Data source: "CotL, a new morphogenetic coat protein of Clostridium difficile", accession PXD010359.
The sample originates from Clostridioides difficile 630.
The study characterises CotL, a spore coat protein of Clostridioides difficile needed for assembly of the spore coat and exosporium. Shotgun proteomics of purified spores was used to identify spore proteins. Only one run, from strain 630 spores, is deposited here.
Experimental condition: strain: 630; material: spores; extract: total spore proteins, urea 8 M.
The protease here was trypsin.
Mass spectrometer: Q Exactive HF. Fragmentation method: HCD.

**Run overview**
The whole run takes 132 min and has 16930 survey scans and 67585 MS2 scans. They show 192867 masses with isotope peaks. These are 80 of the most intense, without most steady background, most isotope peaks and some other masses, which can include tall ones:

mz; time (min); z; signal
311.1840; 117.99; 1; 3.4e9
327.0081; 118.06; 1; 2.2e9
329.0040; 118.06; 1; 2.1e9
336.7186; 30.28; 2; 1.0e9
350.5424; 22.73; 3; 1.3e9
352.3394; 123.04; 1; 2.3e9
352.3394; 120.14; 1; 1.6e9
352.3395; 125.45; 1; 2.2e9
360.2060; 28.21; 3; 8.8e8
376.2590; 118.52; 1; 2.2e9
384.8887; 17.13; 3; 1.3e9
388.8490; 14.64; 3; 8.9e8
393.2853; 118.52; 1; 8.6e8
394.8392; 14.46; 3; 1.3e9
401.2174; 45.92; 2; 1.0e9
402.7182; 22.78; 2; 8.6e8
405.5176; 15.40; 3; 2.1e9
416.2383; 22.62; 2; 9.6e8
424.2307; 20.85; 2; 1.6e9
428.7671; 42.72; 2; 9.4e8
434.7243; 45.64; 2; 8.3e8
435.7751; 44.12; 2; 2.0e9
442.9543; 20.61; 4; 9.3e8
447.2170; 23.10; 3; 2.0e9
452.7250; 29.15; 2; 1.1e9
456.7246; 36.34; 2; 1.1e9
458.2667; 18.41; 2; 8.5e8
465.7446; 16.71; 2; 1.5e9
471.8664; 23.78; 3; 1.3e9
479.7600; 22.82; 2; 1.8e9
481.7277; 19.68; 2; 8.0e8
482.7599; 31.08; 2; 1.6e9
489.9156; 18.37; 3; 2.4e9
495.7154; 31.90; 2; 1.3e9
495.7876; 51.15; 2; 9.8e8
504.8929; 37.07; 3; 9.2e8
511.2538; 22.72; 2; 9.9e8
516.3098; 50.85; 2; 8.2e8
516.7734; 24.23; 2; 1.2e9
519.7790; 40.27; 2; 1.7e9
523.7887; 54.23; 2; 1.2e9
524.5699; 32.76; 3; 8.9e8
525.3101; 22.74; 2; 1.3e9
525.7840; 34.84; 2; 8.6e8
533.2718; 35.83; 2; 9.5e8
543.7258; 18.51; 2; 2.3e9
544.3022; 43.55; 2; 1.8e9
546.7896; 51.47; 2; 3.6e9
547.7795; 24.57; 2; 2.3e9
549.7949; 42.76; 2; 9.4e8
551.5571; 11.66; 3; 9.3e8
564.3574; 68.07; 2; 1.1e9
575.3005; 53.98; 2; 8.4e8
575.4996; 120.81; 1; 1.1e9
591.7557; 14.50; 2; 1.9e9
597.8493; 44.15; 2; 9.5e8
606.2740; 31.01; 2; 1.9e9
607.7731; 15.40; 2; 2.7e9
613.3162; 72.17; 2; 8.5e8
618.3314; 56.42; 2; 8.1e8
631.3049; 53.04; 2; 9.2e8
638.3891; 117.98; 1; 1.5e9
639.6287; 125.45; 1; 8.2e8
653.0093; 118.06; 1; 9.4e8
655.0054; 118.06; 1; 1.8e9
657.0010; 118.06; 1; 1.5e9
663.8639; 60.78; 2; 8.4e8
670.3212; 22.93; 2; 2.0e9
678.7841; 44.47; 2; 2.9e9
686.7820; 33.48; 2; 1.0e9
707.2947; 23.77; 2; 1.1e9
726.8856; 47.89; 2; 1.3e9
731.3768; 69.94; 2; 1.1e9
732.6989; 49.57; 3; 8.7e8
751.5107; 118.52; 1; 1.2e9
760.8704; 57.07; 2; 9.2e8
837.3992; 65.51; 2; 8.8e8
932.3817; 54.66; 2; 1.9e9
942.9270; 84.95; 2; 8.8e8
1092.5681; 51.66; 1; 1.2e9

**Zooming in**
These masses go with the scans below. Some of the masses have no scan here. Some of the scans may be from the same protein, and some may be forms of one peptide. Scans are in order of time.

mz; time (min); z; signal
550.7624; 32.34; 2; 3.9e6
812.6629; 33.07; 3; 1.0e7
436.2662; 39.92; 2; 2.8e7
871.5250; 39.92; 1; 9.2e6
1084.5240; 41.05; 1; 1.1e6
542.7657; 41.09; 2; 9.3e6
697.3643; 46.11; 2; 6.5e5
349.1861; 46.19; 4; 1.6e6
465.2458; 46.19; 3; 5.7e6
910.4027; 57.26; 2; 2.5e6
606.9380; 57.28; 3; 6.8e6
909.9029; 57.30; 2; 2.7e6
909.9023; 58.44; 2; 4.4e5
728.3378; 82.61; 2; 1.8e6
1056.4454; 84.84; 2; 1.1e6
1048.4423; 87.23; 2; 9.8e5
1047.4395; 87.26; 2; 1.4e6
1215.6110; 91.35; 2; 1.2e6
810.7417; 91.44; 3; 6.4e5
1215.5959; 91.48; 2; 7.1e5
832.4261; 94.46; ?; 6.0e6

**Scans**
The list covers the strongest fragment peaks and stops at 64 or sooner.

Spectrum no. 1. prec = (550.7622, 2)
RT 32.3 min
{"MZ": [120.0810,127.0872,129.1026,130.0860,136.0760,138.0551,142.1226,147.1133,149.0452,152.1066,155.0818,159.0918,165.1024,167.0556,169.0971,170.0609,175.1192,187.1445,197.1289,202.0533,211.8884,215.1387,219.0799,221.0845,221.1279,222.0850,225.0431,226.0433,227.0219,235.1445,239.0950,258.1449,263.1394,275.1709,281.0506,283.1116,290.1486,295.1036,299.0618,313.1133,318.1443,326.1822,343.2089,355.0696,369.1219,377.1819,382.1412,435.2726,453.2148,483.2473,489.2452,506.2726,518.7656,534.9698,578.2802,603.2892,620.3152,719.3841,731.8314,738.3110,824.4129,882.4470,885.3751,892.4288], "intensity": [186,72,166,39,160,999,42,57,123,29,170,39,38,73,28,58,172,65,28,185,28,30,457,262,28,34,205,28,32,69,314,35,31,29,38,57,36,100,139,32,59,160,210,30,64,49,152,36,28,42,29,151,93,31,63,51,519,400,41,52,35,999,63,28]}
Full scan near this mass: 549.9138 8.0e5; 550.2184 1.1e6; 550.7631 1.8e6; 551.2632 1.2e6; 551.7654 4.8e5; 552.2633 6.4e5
Likeliest peptide: AM(ox)YVNYPAR (prob. 99%)
From: Peptidase, M16 family (CD630_26600, Q182Z3)
Fragment assignments: 175.1192 [y1]; 343.2089 [y3]; 506.2726 [y4]; 620.3152 [y5]; 719.3841 [y6]; 882.4470 [y7]; 219.0799 [b2]; 382.1412 [b3]; 326.1822 [y3-NH3]; 489.2452 [y4-NH3]; 603.2892 [y5-NH3]; 155.0818 [b2-CH4SO]; 318.1443 [b3-CH4SO]; 518.7656 [parent-CH4SO++]; 169.0971 [int PA]; 235.1445 [int YV-CO]; 263.1394 [int YV]; 377.1819 [int YVN]; 136.0760 [immonium Y]

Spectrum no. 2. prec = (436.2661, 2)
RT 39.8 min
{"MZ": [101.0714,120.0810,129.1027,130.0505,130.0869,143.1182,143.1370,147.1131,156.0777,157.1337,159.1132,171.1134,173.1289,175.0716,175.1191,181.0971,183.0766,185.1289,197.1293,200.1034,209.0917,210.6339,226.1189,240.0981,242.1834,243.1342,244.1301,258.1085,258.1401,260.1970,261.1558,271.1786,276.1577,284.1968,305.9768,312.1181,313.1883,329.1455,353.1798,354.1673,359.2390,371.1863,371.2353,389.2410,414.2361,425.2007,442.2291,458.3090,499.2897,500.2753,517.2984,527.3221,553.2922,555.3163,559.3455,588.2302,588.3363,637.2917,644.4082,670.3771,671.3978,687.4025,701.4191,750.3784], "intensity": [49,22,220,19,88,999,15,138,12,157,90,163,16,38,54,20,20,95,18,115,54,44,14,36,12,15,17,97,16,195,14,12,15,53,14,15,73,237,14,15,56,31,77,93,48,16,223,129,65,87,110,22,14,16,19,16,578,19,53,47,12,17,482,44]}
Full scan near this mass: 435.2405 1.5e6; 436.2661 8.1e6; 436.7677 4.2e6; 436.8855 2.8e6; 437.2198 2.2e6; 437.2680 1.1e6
Likeliest peptide: GIIAQEIK (prob. 99%)
From: Peptidase, M16 family (CD630_26600, Q182Z3)
Fragment assignments: 147.1131 [y1]; 260.1970 [y2]; 389.2410 [y3]; 517.2984 [y4]; 588.3363 [y5]; 701.4191 [y6]; 171.1134 [b2]; 284.1968 [b3]; 129.1027 [y1-H2O]; 130.0869 [y1-NH3]; 499.2897 [y4-H2O]; 500.2753 [y4-NH3]; 143.1182 [a2]; 157.1337 [int IA-CO]; 185.1289 [int IA]; 200.1034 [int AQ]; 240.0981 [int QE-H2O]; 243.1342 [int EI]; 258.1085 [int QE]; 313.1883 [int IAQ]; 329.1455 [int AQE]; 442.2291 [int IAQE]; 101.0714 [immonium Q]

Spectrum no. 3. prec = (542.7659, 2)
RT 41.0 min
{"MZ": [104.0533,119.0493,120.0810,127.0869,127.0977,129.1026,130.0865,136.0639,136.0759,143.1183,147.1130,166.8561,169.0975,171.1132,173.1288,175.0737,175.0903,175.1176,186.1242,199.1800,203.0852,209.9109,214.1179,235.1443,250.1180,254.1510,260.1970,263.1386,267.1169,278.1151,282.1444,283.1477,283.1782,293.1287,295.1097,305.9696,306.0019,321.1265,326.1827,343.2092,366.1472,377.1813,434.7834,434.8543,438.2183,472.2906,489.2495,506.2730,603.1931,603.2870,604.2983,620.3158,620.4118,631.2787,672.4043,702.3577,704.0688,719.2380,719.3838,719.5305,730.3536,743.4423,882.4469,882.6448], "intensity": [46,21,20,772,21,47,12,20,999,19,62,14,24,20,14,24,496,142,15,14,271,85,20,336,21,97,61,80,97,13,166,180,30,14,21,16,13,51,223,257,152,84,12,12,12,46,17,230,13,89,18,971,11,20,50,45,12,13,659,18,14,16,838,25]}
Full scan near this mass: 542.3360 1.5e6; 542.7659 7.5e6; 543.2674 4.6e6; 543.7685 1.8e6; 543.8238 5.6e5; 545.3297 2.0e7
Relative to scan 1, this peptide measures about 15.99 Da lighter. Recurring here: that scan's y1, y3, y4, y5, y6 and y7. Shifted by that mass: that scan's b2 to 203.0852, b3 to 366.1472.
Likeliest peptide: AMYVNYPAR (prob. 99%)
From: Peptidase, M16 family (CD630_26600, Q182Z3)
Fragment assignments: 175.1176 [y1]; 343.2092 [y3]; 506.2730 [y4]; 620.3158 [y5]; 719.3838 [y6]; 882.4469 [y7]; 203.0852 [b2]; 366.1472 [b3]; 326.1827 [y3-NH3]; 489.2495 [y4-NH3]; 603.2870 [y5-NH3]; 702.3577 [y6-NH3]; 175.0903 [a2]; 169.0975 [int PA]; 186.1242 [int VN-CO]; 214.1179 [int VN]; 235.1443 [int YV-CO]; 250.1180 [int NY-CO]; 263.1386 [int YV]; 267.1169 [int MY-CO]; 278.1151 [int NY]; 295.1097 [int MY]; 377.1813 [int YVN]; 104.0533 [immonium M]; 136.0759 [immonium Y]

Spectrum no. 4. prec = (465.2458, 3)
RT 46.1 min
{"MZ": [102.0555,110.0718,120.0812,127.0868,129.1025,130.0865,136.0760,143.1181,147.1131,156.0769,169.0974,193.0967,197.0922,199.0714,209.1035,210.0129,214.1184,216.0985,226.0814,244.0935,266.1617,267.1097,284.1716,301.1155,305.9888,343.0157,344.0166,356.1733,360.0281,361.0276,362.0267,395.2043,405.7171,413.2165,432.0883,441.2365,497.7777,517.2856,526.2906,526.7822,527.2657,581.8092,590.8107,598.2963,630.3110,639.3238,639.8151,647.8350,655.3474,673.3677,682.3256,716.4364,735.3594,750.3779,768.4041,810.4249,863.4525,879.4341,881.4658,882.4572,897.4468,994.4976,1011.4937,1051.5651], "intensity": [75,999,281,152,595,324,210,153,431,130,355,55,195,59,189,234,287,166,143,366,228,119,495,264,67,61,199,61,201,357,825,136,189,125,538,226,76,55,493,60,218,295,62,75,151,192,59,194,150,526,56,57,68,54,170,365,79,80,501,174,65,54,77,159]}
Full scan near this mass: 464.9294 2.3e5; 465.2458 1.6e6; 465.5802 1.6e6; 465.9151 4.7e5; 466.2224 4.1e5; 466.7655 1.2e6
Likeliest peptide: VNEGIAHFLEHK (prob. 99%)
From: Peptidase, M16 family (CD630_26600, Q182Z3)
Fragment assignments: 147.1131 [y1]; 284.1716 [y2]; 413.2165 [y3]; 673.3677 [y5]; 810.4249 [y6]; 405.7171 [y6++]; 881.4658 [y7]; 441.2365 [y7++]; 497.7777 [y8++]; 1051.5651 [y9]; 590.8107 [y10++]; 647.8350 [y11++]; 214.1184 [b2]; 129.1025 [y1-H2O]; 130.0865 [y1-NH3]; 266.1617 [y2-H2O]; 395.2043 [y3-H2O]; 863.4525 [y7-H2O]; 517.2856 [y9-H2O++]; 581.8092 [y10-H2O++]; 639.3238 [y11-NH3++]; 197.0922 [b2-NH3]; 209.1035 [int AH]; 216.0985 [int NE-CO]; 226.0814 [int NE-H2O]; 244.0935 [int NE]; 267.1097 [int EH]; 301.1155 [int NEG]; 356.1733 [int AHF]; 527.2657 [int HFLE]; 102.0555 [immonium E]; 110.0718 [immonium H]; 120.0812 [immonium F]

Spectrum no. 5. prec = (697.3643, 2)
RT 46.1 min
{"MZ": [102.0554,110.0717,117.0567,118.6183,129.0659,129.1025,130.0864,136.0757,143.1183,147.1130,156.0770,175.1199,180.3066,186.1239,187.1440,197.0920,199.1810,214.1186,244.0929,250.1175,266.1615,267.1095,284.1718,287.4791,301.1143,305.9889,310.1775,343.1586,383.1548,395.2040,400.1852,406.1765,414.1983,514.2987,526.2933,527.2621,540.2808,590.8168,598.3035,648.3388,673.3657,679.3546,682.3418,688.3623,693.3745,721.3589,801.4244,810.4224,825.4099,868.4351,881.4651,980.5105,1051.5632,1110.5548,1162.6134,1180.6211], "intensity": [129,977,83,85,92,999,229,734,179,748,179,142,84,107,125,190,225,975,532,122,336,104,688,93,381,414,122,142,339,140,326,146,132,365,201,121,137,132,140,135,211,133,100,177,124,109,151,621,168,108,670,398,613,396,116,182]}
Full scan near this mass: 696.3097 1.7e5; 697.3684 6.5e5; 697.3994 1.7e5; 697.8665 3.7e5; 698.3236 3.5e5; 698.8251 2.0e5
The same neutral mass as scan 4, in a different charge state and at about the same time. Recurring here: scan 4's b2, y1, y2, y5, y6, y7, y9 and y10++.
Likeliest peptide: VNEGIAHFLEHK (prob. 99%)
From: Peptidase, M16 family (CD630_26600, Q182Z3)
Fragment assignments: 147.1130 [y1]; 284.1718 [y2]; 526.2933 [y4]; 673.3657 [y5]; 810.4224 [y6]; 881.4651 [y7]; 1051.5632 [y9]; 1180.6211 [y10]; 590.8168 [y10++]; 214.1186 [b2]; 343.1586 [b3]; 400.1852 [b4]; 721.3589 [b7]; 868.4351 [b8]; 1110.5548 [b10]; 129.1025 [y1-H2O]; 130.0864 [y1-NH3]; 266.1615 [y2-H2O]; 395.2040 [y3-H2O]; 1162.6134 [y10-H2O]; 197.0920 [b2-NH3]; 383.1548 [b4-NH3]; 186.1239 [a2]; 688.3623 [parent-H2O++]; 244.0929 [int NE]; 267.1095 [int EH]; 301.1143 [int NEG]; 414.1983 [int NEGI]; 527.2621 [int HFLE]; 102.0554 [immonium E]; 110.0717 [immonium H]

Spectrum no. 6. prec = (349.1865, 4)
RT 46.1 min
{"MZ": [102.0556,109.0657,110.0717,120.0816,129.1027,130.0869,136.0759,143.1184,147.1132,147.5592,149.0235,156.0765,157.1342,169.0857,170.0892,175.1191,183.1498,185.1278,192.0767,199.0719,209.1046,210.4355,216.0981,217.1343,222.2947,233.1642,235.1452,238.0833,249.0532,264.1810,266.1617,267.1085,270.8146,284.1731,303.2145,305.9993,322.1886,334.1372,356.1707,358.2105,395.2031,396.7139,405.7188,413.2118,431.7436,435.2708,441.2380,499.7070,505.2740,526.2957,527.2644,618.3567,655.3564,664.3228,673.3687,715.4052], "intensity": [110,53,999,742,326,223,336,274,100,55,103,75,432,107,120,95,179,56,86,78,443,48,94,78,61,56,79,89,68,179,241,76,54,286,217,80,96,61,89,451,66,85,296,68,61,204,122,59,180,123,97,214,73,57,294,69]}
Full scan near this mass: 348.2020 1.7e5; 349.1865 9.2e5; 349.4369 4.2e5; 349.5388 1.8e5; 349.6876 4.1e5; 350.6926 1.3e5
Same neutral mass as scan 4, at another charge and at about the same time. The peaks in common include that scan's y1, y2, y3, y5, y6++ and y7++.
Likeliest peptide: VNEGIAHFLEHK (prob. 99%)
From: Peptidase, M16 family (CD630_26600, Q182Z3)
Fragment assignments: 147.1132 [y1]; 284.1731 [y2]; 413.2118 [y3]; 526.2957 [y4]; 673.3687 [y5]; 405.7188 [y6++]; 270.8146 [y6+++]; 441.2380 [y7++]; 129.1027 [y1-H2O]; 130.0869 [y1-NH3]; 266.1617 [y2-H2O]; 395.2031 [y3-H2O]; 655.3564 [y5-H2O]; 396.7139 [y6-H2O++]; 322.1886 [int IAH]; 356.1707 [int AHF]; 527.2644 [int HFLE]; 102.0556 [immonium E]; 110.0717 [immonium H]; 120.0816 [immonium F]

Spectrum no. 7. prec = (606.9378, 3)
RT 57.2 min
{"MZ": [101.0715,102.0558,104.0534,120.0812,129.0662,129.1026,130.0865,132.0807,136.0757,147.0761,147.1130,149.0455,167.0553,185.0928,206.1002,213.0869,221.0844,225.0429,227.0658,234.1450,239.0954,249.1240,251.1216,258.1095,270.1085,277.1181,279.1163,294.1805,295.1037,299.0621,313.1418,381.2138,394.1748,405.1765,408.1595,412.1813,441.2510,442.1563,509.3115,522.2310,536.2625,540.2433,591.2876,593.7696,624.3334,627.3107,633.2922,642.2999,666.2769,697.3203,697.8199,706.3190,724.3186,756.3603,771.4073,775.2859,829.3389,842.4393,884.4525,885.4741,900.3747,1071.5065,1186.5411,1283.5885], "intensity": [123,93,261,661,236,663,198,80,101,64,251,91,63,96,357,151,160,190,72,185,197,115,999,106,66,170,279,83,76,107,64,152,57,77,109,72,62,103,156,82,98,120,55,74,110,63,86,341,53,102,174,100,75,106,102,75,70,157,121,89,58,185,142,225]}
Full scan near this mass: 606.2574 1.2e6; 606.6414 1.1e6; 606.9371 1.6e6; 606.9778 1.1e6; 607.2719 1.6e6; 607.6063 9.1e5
Likeliest peptide: MFEQPDGGDAFDKFSK (prob. 99%)
From: Peptidase, M16 family (CD630_26600, Q182Z3)
Fragment assignments: 147.1130 [y1]; 234.1450 [y2]; 381.2138 [y3]; 509.3115 [y4]; 624.3334 [y5]; 771.4073 [y6]; 842.4393 [y7]; 1071.5065 [y10]; 536.2625 [y10++]; 1186.5411 [y11]; 593.7696 [y11++]; 1283.5885 [y12]; 642.2999 [y12++]; 706.3190 [y13++]; 279.1163 [b2]; 408.1595 [b3]; 129.1026 [y1-H2O]; 130.0865 [y1-NH3]; 633.2922 [y12-H2O++]; 697.3203 [y13-H2O++]; 697.8199 [y13-NH3++]; 251.1216 [a2]; 185.0928 [int PD-CO]; 213.0869 [int PD]; 249.1240 [int FE-CO]; 258.1095 [int EQ]; 270.1085 [int PDG]; 277.1181 [int FE]; 405.1765 [int FEQ]; 442.1563 [int PDGGD]; 101.0715 [immonium Q]; 102.0558 [immonium E]; 104.0534 [immonium M]; 120.0812 [immonium F]

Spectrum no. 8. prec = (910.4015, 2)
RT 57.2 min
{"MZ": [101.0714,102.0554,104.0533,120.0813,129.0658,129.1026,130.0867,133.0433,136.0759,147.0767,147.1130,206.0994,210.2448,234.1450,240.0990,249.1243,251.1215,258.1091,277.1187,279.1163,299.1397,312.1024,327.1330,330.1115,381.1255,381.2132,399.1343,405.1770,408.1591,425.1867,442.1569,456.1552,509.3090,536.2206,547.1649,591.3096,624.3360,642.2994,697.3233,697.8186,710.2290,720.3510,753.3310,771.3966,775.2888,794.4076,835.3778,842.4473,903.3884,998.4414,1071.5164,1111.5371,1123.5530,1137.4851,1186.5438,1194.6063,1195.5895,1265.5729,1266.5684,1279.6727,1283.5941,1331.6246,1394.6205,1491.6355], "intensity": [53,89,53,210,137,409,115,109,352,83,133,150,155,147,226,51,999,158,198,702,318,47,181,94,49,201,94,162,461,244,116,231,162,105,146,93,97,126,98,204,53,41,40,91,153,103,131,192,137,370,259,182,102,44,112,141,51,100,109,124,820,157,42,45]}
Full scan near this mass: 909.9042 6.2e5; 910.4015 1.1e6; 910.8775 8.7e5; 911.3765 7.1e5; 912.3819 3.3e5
Likeliest peptide: MFEQPDGGDAFDKFSK isolated at M+1 (prob. 99%)
From: Peptidase, M16 family (CD630_26600, Q182Z3)
Fragment assignments: 147.1130 [y1]; 234.1450 [y2]; 381.2132 [y3]; 509.3090 [y4]; 624.3360 [y5]; 842.4473 [y7]; 1071.5164 [y10]; 1186.5438 [y11]; 1283.5941 [y12]; 642.2994 [y12++]; 279.1163 [b2]; 408.1591 [b3]; 536.2206 [b4]; 129.1026 [y1-H2O]; 130.0867 [y1-NH3]; 1265.5729 [y12-H2O]; 1266.5684 [y12-NH3]; 1394.6205 [y13-NH3]; 697.3233 [y13-H2O++]; 697.8186 [y13-NH3++]; 835.3778 [y15-H2O++]; 251.1215 [a2]; 240.0990 [int EQ-H2O]; 249.1243 [int FE-CO]; 258.1091 [int EQ]; 277.1187 [int FE]; 327.1330 [int PDGG]; 405.1770 [int FEQ]; 442.1569 [int PDGGD]; 101.0714 [immonium Q]; 102.0554 [immonium E]; 104.0533 [immonium M]; 120.0813 [immonium F]

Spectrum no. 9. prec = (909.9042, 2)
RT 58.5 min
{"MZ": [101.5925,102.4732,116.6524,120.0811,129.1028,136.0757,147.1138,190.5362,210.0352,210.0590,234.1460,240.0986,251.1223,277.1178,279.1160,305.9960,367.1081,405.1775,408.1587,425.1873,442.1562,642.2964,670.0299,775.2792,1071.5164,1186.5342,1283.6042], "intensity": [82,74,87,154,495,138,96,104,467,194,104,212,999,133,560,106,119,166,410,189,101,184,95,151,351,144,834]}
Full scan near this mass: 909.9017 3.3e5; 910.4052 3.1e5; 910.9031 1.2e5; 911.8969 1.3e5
The same neutral mass as scan 7, at another charge. The peaks in common include scan 7's b2, b3, y1, y2, y10, y11, y12 and y12++.
Likeliest peptide: MFEQPDGGDAFDKFSK (prob. 90%)
From: Peptidase, M16 family (CD630_26600, Q182Z3)
Fragment assignments: 147.1138 [y1]; 234.1460 [y2]; 1071.5164 [y10]; 1186.5342 [y11]; 1283.6042 [y12]; 642.2964 [y12++]; 279.1160 [b2]; 408.1587 [b3]; 129.1028 [y1-H2O]; 251.1223 [a2]; 277.1178 [int FE]; 405.1775 [int FEQ]; 442.1562 [int PDGGD]; 120.0811 [immonium F]

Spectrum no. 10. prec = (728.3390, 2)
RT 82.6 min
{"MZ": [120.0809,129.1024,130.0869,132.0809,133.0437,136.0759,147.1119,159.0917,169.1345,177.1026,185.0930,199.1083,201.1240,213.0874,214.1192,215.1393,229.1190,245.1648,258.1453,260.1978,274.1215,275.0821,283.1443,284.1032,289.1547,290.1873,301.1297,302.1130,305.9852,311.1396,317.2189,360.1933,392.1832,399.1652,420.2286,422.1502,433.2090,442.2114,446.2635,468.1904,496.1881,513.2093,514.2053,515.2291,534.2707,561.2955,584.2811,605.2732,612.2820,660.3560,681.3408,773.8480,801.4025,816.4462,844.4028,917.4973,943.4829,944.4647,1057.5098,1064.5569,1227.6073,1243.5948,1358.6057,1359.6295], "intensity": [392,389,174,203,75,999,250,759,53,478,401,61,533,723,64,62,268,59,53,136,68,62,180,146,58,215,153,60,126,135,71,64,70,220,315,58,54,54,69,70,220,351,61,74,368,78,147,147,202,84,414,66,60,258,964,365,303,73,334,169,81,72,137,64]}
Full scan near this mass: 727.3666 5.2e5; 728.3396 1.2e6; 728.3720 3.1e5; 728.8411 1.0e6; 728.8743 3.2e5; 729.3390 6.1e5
Likeliest peptide: PDWNVYFNC(cam)LK (prob. 99%)
From: Peptidase, M16 family (CD630_26600, Q182Z3)
Fragment assignments: 147.1119 [y1]; 260.1978 [y2]; 420.2286 [y3]; 534.2707 [y4]; 681.3408 [y5]; 844.4028 [y6]; 943.4829 [y7]; 1057.5098 [y8]; 1243.5948 [y9]; 1358.6057 [y10]; 213.0874 [b2]; 399.1652 [b3]; 513.2093 [b4]; 612.2820 [b5]; 129.1024 [y1-H2O]; 130.0869 [y1-NH3]; 496.1881 [b4-NH3]; 185.0930 [a2]; 584.2811 [a5]; 214.1192 [int NV]; 274.1215 [int C(cam)L]; 275.0821 [int NC(cam)]; 283.1443 [int YF-CO]; 301.1297 [int WN]; 302.1130 [int DW]; 311.1396 [int YF]; 422.1502 [int FNC(cam)]; 515.2291 [int DWNV]; 120.0809 [immonium F]; 133.0437 [immonium C(cam)]; 136.0759 [immonium Y]; 159.0917 [immonium W]

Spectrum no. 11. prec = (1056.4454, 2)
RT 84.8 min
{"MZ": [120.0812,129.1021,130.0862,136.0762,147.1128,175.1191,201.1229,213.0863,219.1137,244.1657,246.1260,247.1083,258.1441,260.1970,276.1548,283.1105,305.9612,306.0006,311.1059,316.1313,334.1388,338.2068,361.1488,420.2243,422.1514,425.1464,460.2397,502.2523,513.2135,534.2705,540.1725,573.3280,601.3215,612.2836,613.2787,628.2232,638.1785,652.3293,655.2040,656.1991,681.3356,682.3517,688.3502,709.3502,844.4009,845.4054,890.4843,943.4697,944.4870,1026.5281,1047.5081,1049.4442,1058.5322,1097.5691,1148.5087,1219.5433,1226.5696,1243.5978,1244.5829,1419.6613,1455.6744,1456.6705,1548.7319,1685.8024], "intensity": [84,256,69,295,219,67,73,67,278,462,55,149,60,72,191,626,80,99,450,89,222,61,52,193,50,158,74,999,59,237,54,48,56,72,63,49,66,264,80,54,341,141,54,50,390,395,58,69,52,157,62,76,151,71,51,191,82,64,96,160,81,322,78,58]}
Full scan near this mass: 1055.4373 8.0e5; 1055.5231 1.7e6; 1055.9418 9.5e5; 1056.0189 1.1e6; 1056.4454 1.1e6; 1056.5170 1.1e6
Likeliest peptide: M(ox)YNDDPDWNVYFNC(cam)LK isolated at M+2 (prob. 99%)
From: Peptidase, M16 family (CD630_26600, Q182Z3)
Fragment assignments: 147.1128 [y1]; 260.1970 [y2]; 420.2243 [y3]; 534.2705 [y4]; 681.3356 [y5]; 844.4009 [y6]; 943.4697 [y7]; 1243.5978 [y9]; 1455.6744 [y11]; 311.1059 [b2]; 425.1464 [b3]; 540.1725 [b4]; 655.2040 [b5]; 129.1021 [y1-H2O]; 130.0862 [y1-NH3]; 1226.5696 [y9-NH3]; 247.1083 [b2-CH4SO]; 361.1488 [b3-CH4SO]; 638.1785 [b5-NH3]; 283.1105 [a2]; 422.1514 [int FNC(cam)]; 120.0812 [immonium F]; 136.0762 [immonium Y]; 845.4054 [y6 iso1]; 1456.6705 [y11 iso1]

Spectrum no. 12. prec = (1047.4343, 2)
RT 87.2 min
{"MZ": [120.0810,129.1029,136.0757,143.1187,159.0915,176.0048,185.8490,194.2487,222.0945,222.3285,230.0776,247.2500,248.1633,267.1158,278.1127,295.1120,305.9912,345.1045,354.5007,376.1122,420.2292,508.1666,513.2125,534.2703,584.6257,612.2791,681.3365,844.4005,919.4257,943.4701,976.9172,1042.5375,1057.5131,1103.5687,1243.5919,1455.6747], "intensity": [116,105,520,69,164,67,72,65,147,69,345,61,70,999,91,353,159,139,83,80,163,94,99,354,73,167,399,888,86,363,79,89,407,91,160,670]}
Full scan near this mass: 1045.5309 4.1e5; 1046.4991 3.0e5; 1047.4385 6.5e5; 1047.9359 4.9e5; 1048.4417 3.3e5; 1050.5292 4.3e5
Relative to scan 10, this peptide measures about 638.19 Da heavier. Shared peaks include that scan's y3, y4, y5, y6, y7, y8 and y9.
Likeliest peptide: MYNDDPDWNVYFNC(cam)LK (prob. 90%)
From: Peptidase, M16 family (CD630_26600, Q182Z3)
Fragment assignments: 420.2292 [y3]; 534.2703 [y4]; 681.3365 [y5]; 844.4005 [y6]; 943.4701 [y7]; 1057.5131 [y8]; 1243.5919 [y9]; 1455.6747 [y11]; 295.1120 [b2]; 129.1029 [y1-H2O]; 267.1158 [a2]; 230.0776 [int ND]; 278.1127 [int YN]; 345.1045 [int NDD]; 508.1666 [int YNDD]; 513.2125 [int PDWN]; 612.2791 [int PDWNV]; 120.0810 [immonium F]; 136.0757 [immonium Y]; 159.0915 [immonium W]

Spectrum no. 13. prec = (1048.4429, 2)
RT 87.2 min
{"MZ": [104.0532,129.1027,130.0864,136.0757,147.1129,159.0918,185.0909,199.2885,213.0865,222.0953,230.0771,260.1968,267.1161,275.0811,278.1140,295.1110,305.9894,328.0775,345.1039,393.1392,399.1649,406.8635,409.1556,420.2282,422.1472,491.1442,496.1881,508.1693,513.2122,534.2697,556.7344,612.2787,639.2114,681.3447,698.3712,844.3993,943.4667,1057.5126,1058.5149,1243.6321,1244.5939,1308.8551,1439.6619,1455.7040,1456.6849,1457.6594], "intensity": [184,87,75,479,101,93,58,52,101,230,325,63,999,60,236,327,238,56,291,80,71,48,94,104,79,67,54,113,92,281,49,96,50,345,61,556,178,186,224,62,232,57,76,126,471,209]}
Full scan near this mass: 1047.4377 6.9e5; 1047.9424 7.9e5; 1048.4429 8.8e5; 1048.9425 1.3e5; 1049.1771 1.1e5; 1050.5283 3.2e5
Likeliest peptide: MYNDDPDWNVYFNC(cam)LK isolated at M+2 (prob. 98%)
From: Peptidase, M16 family (CD630_26600, Q182Z3)
Fragment assignments: 147.1129 [y1]; 260.1968 [y2]; 420.2282 [y3]; 534.2697 [y4]; 681.3447 [y5]; 844.3993 [y6]; 943.4667 [y7]; 1057.5126 [y8]; 295.1110 [b2]; 409.1556 [b3]; 639.2114 [b5]; 129.1027 [y1-H2O]; 130.0864 [y1-NH3]; 267.1161 [a2]; 185.0909 [int DP-CO]; 213.0865 [int DP]; 230.0771 [int ND]; 275.0811 [int NC(cam)]; 278.1140 [int YN]; 345.1039 [int NDD]; 393.1392 [int YND]; 399.1649 [int PDW]; 422.1472 [int FNC(cam)]; 508.1693 [int YNDD]; 513.2122 [int PDWN]; 612.2787 [int PDWNV]; 104.0532 [immonium M]; 136.0757 [immonium Y]; 159.0918 [immonium W]; 1058.5149 [y8 iso1]

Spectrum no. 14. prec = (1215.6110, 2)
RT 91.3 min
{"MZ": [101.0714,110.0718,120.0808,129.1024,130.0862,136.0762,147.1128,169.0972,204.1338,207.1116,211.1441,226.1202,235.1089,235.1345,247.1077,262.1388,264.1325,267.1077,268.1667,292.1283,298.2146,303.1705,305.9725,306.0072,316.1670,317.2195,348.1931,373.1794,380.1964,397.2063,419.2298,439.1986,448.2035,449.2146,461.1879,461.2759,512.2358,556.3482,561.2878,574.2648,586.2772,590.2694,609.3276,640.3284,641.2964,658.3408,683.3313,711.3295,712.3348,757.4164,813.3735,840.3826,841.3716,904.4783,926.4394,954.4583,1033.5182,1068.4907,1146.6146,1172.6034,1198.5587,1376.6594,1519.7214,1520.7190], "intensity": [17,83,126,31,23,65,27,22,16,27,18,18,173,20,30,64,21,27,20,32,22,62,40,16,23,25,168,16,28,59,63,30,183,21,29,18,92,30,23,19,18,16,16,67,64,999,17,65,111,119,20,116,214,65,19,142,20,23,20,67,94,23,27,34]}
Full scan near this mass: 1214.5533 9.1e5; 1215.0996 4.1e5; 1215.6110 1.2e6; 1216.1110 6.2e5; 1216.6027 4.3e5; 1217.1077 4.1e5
Likeliest peptide: YAILATNYGSNDLEFVPIGEDK isolated at M+1 (prob. 35%); else YAILATNYGSNDLEFVPLGEDK isolated at M+1 (prob. 35%); else YAILATNYGSN(deam)DLEFVPIGEDK (prob. 15%)
From: Peptidase, M16 family (CD630_26600, Q182Z3)
Fragment assignments for the first candidate: 147.1128 [y1]; 262.1388 [y2]; 448.2035 [y4]; 561.2878 [y5]; 658.3408 [y6]; 757.4164 [y7]; 904.4783 [y8]; 1033.5182 [y9]; 1146.6146 [y10]; 1519.7214 [y14]; 235.1089 [b2]; 348.1931 [b3]; 461.2759 [b4]; 129.1024 [y1-H2O]; 130.0862 [y1-NH3]; 640.3284 [y6-H2O]; 207.1116 [a2]; 211.1441 [int PI]; 268.1667 [int PIG]; 298.2146 [int AIL]; 397.2063 [int PIGE]; 512.2358 [int PIGED]; 120.0808 [immonium F]; 136.0762 [immonium Y]; 1520.7190 [y14 iso1]

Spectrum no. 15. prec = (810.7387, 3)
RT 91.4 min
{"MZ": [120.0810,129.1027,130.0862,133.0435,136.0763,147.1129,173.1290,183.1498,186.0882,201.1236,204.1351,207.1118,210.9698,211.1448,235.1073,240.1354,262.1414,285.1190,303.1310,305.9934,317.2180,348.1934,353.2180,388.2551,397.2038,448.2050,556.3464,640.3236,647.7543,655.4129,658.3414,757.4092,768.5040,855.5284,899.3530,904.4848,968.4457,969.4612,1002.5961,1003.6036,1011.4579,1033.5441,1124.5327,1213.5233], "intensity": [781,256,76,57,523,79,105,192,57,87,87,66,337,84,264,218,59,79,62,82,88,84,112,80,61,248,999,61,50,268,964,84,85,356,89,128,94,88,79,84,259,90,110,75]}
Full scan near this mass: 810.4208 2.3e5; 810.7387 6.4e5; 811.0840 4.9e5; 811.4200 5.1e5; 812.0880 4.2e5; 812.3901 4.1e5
Likeliest peptide: YAILATNYGSNDLEFVPIGEDK isolated at M+1 (prob. 45%); else YAILATNYGSNDLEFVPLGEDK isolated at M+1 (prob. 45%)
These differ only by I and L, which have the same mass.
From: Peptidase, M16 family (CD630_26600, Q182Z3)
Fragment assignments for the first candidate: 147.1129 [y1]; 262.1414 [y2]; 448.2050 [y4]; 658.3414 [y6]; 757.4092 [y7]; 904.4848 [y8]; 235.1073 [b2]; 348.1934 [b3]; 129.1027 [y1-H2O]; 130.0862 [y1-NH3]; 640.3236 [y6-H2O]; 207.1118 [a2]; 183.1498 [int PI-CO]; 211.1448 [int PI]; 120.0810 [immonium F]; 136.0763 [immonium Y]

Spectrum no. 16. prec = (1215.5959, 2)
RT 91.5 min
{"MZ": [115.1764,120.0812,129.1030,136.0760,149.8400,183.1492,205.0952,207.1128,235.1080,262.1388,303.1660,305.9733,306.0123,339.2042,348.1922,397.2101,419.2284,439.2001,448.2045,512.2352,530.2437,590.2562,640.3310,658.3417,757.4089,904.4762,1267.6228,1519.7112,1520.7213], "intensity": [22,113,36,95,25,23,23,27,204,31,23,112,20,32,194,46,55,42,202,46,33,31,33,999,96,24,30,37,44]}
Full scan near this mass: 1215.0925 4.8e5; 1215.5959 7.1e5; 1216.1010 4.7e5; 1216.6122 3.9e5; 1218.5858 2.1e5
Likeliest peptide: YAILATNYGSNDLEFVPIGEDK isolated at M+1 (prob. 40%); else YAILATNYGSNDLEFVPLGEDK isolated at M+1 (prob. 40%)
These differ only by I and L, which have the same mass.
From: Peptidase, M16 family (CD630_26600, Q182Z3)
Fragment assignments for the first candidate: 262.1388 [y2]; 448.2045 [y4]; 658.3417 [y6]; 757.4089 [y7]; 904.4762 [y8]; 235.1080 [b2]; 348.1922 [b3]; 129.1030 [y1-H2O]; 640.3310 [y6-H2O]; 207.1128 [a2]; 397.2101 [int PIGE]; 512.2352 [int PIGED]; 120.0812 [immonium F]; 136.0760 [immonium Y]

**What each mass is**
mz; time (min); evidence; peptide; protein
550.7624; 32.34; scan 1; AM(ox)YVNYPAR; Peptidase, M16 family (Q182Z3)
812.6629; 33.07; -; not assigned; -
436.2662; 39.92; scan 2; GIIAQEIK; Peptidase, M16 family (Q182Z3)
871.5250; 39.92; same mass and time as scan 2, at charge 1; GIIAQEIK; Peptidase, M16 family (Q182Z3)
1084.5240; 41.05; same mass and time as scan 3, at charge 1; AMYVNYPAR; Peptidase, M16 family (Q182Z3)
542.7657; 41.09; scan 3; AMYVNYPAR; Peptidase, M16 family (Q182Z3)
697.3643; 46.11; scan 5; VNEGIAHFLEHK; Peptidase, M16 family (Q182Z3)
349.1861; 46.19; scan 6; VNEGIAHFLEHK; Peptidase, M16 family (Q182Z3)
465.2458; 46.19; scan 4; VNEGIAHFLEHK; Peptidase, M16 family (Q182Z3)
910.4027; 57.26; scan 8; MFEQPDGGDAFDKFSK isolated at M+1; Peptidase, M16 family (Q182Z3)
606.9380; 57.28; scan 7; MFEQPDGGDAFDKFSK; Peptidase, M16 family (Q182Z3)
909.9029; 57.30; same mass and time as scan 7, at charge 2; MFEQPDGGDAFDKFSK; Peptidase, M16 family (Q182Z3)
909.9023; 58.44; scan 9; MFEQPDGGDAFDKFSK; Peptidase, M16 family (Q182Z3)
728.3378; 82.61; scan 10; PDWNVYFNC(cam)LK; Peptidase, M16 family (Q182Z3)
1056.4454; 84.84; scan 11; M(ox)YNDDPDWNVYFNC(cam)LK isolated at M+2; Peptidase, M16 family (Q182Z3)
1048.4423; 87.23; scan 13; MYNDDPDWNVYFNC(cam)LK isolated at M+2; Peptidase, M16 family (Q182Z3)
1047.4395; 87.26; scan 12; MYNDDPDWNVYFNC(cam)LK; Peptidase, M16 family (Q182Z3)
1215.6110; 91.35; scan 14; YAILATNYGSNDLEFVPIGEDK isolated at M+1 (I or L uncertain); Peptidase, M16 family (Q182Z3)
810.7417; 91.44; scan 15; YAILATNYGSNDLEFVPIGEDK isolated at M+1 (I or L uncertain); Peptidase, M16 family (Q182Z3)
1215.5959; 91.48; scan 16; YAILATNYGSNDLEFVPIGEDK isolated at M+1 (I or L uncertain); Peptidase, M16 family (Q182Z3)
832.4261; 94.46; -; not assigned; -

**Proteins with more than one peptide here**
- Scans 1, 2, 3, 4, 5, 6, 7, 8, 9, 10, 11, 12, 13, 14, 15 and 16: 7 peptides of Peptidase, M16 family (CD630_26600, Q182Z3). These scans cover residues 36-57, 61-88 and 138-170 of its 428 residues.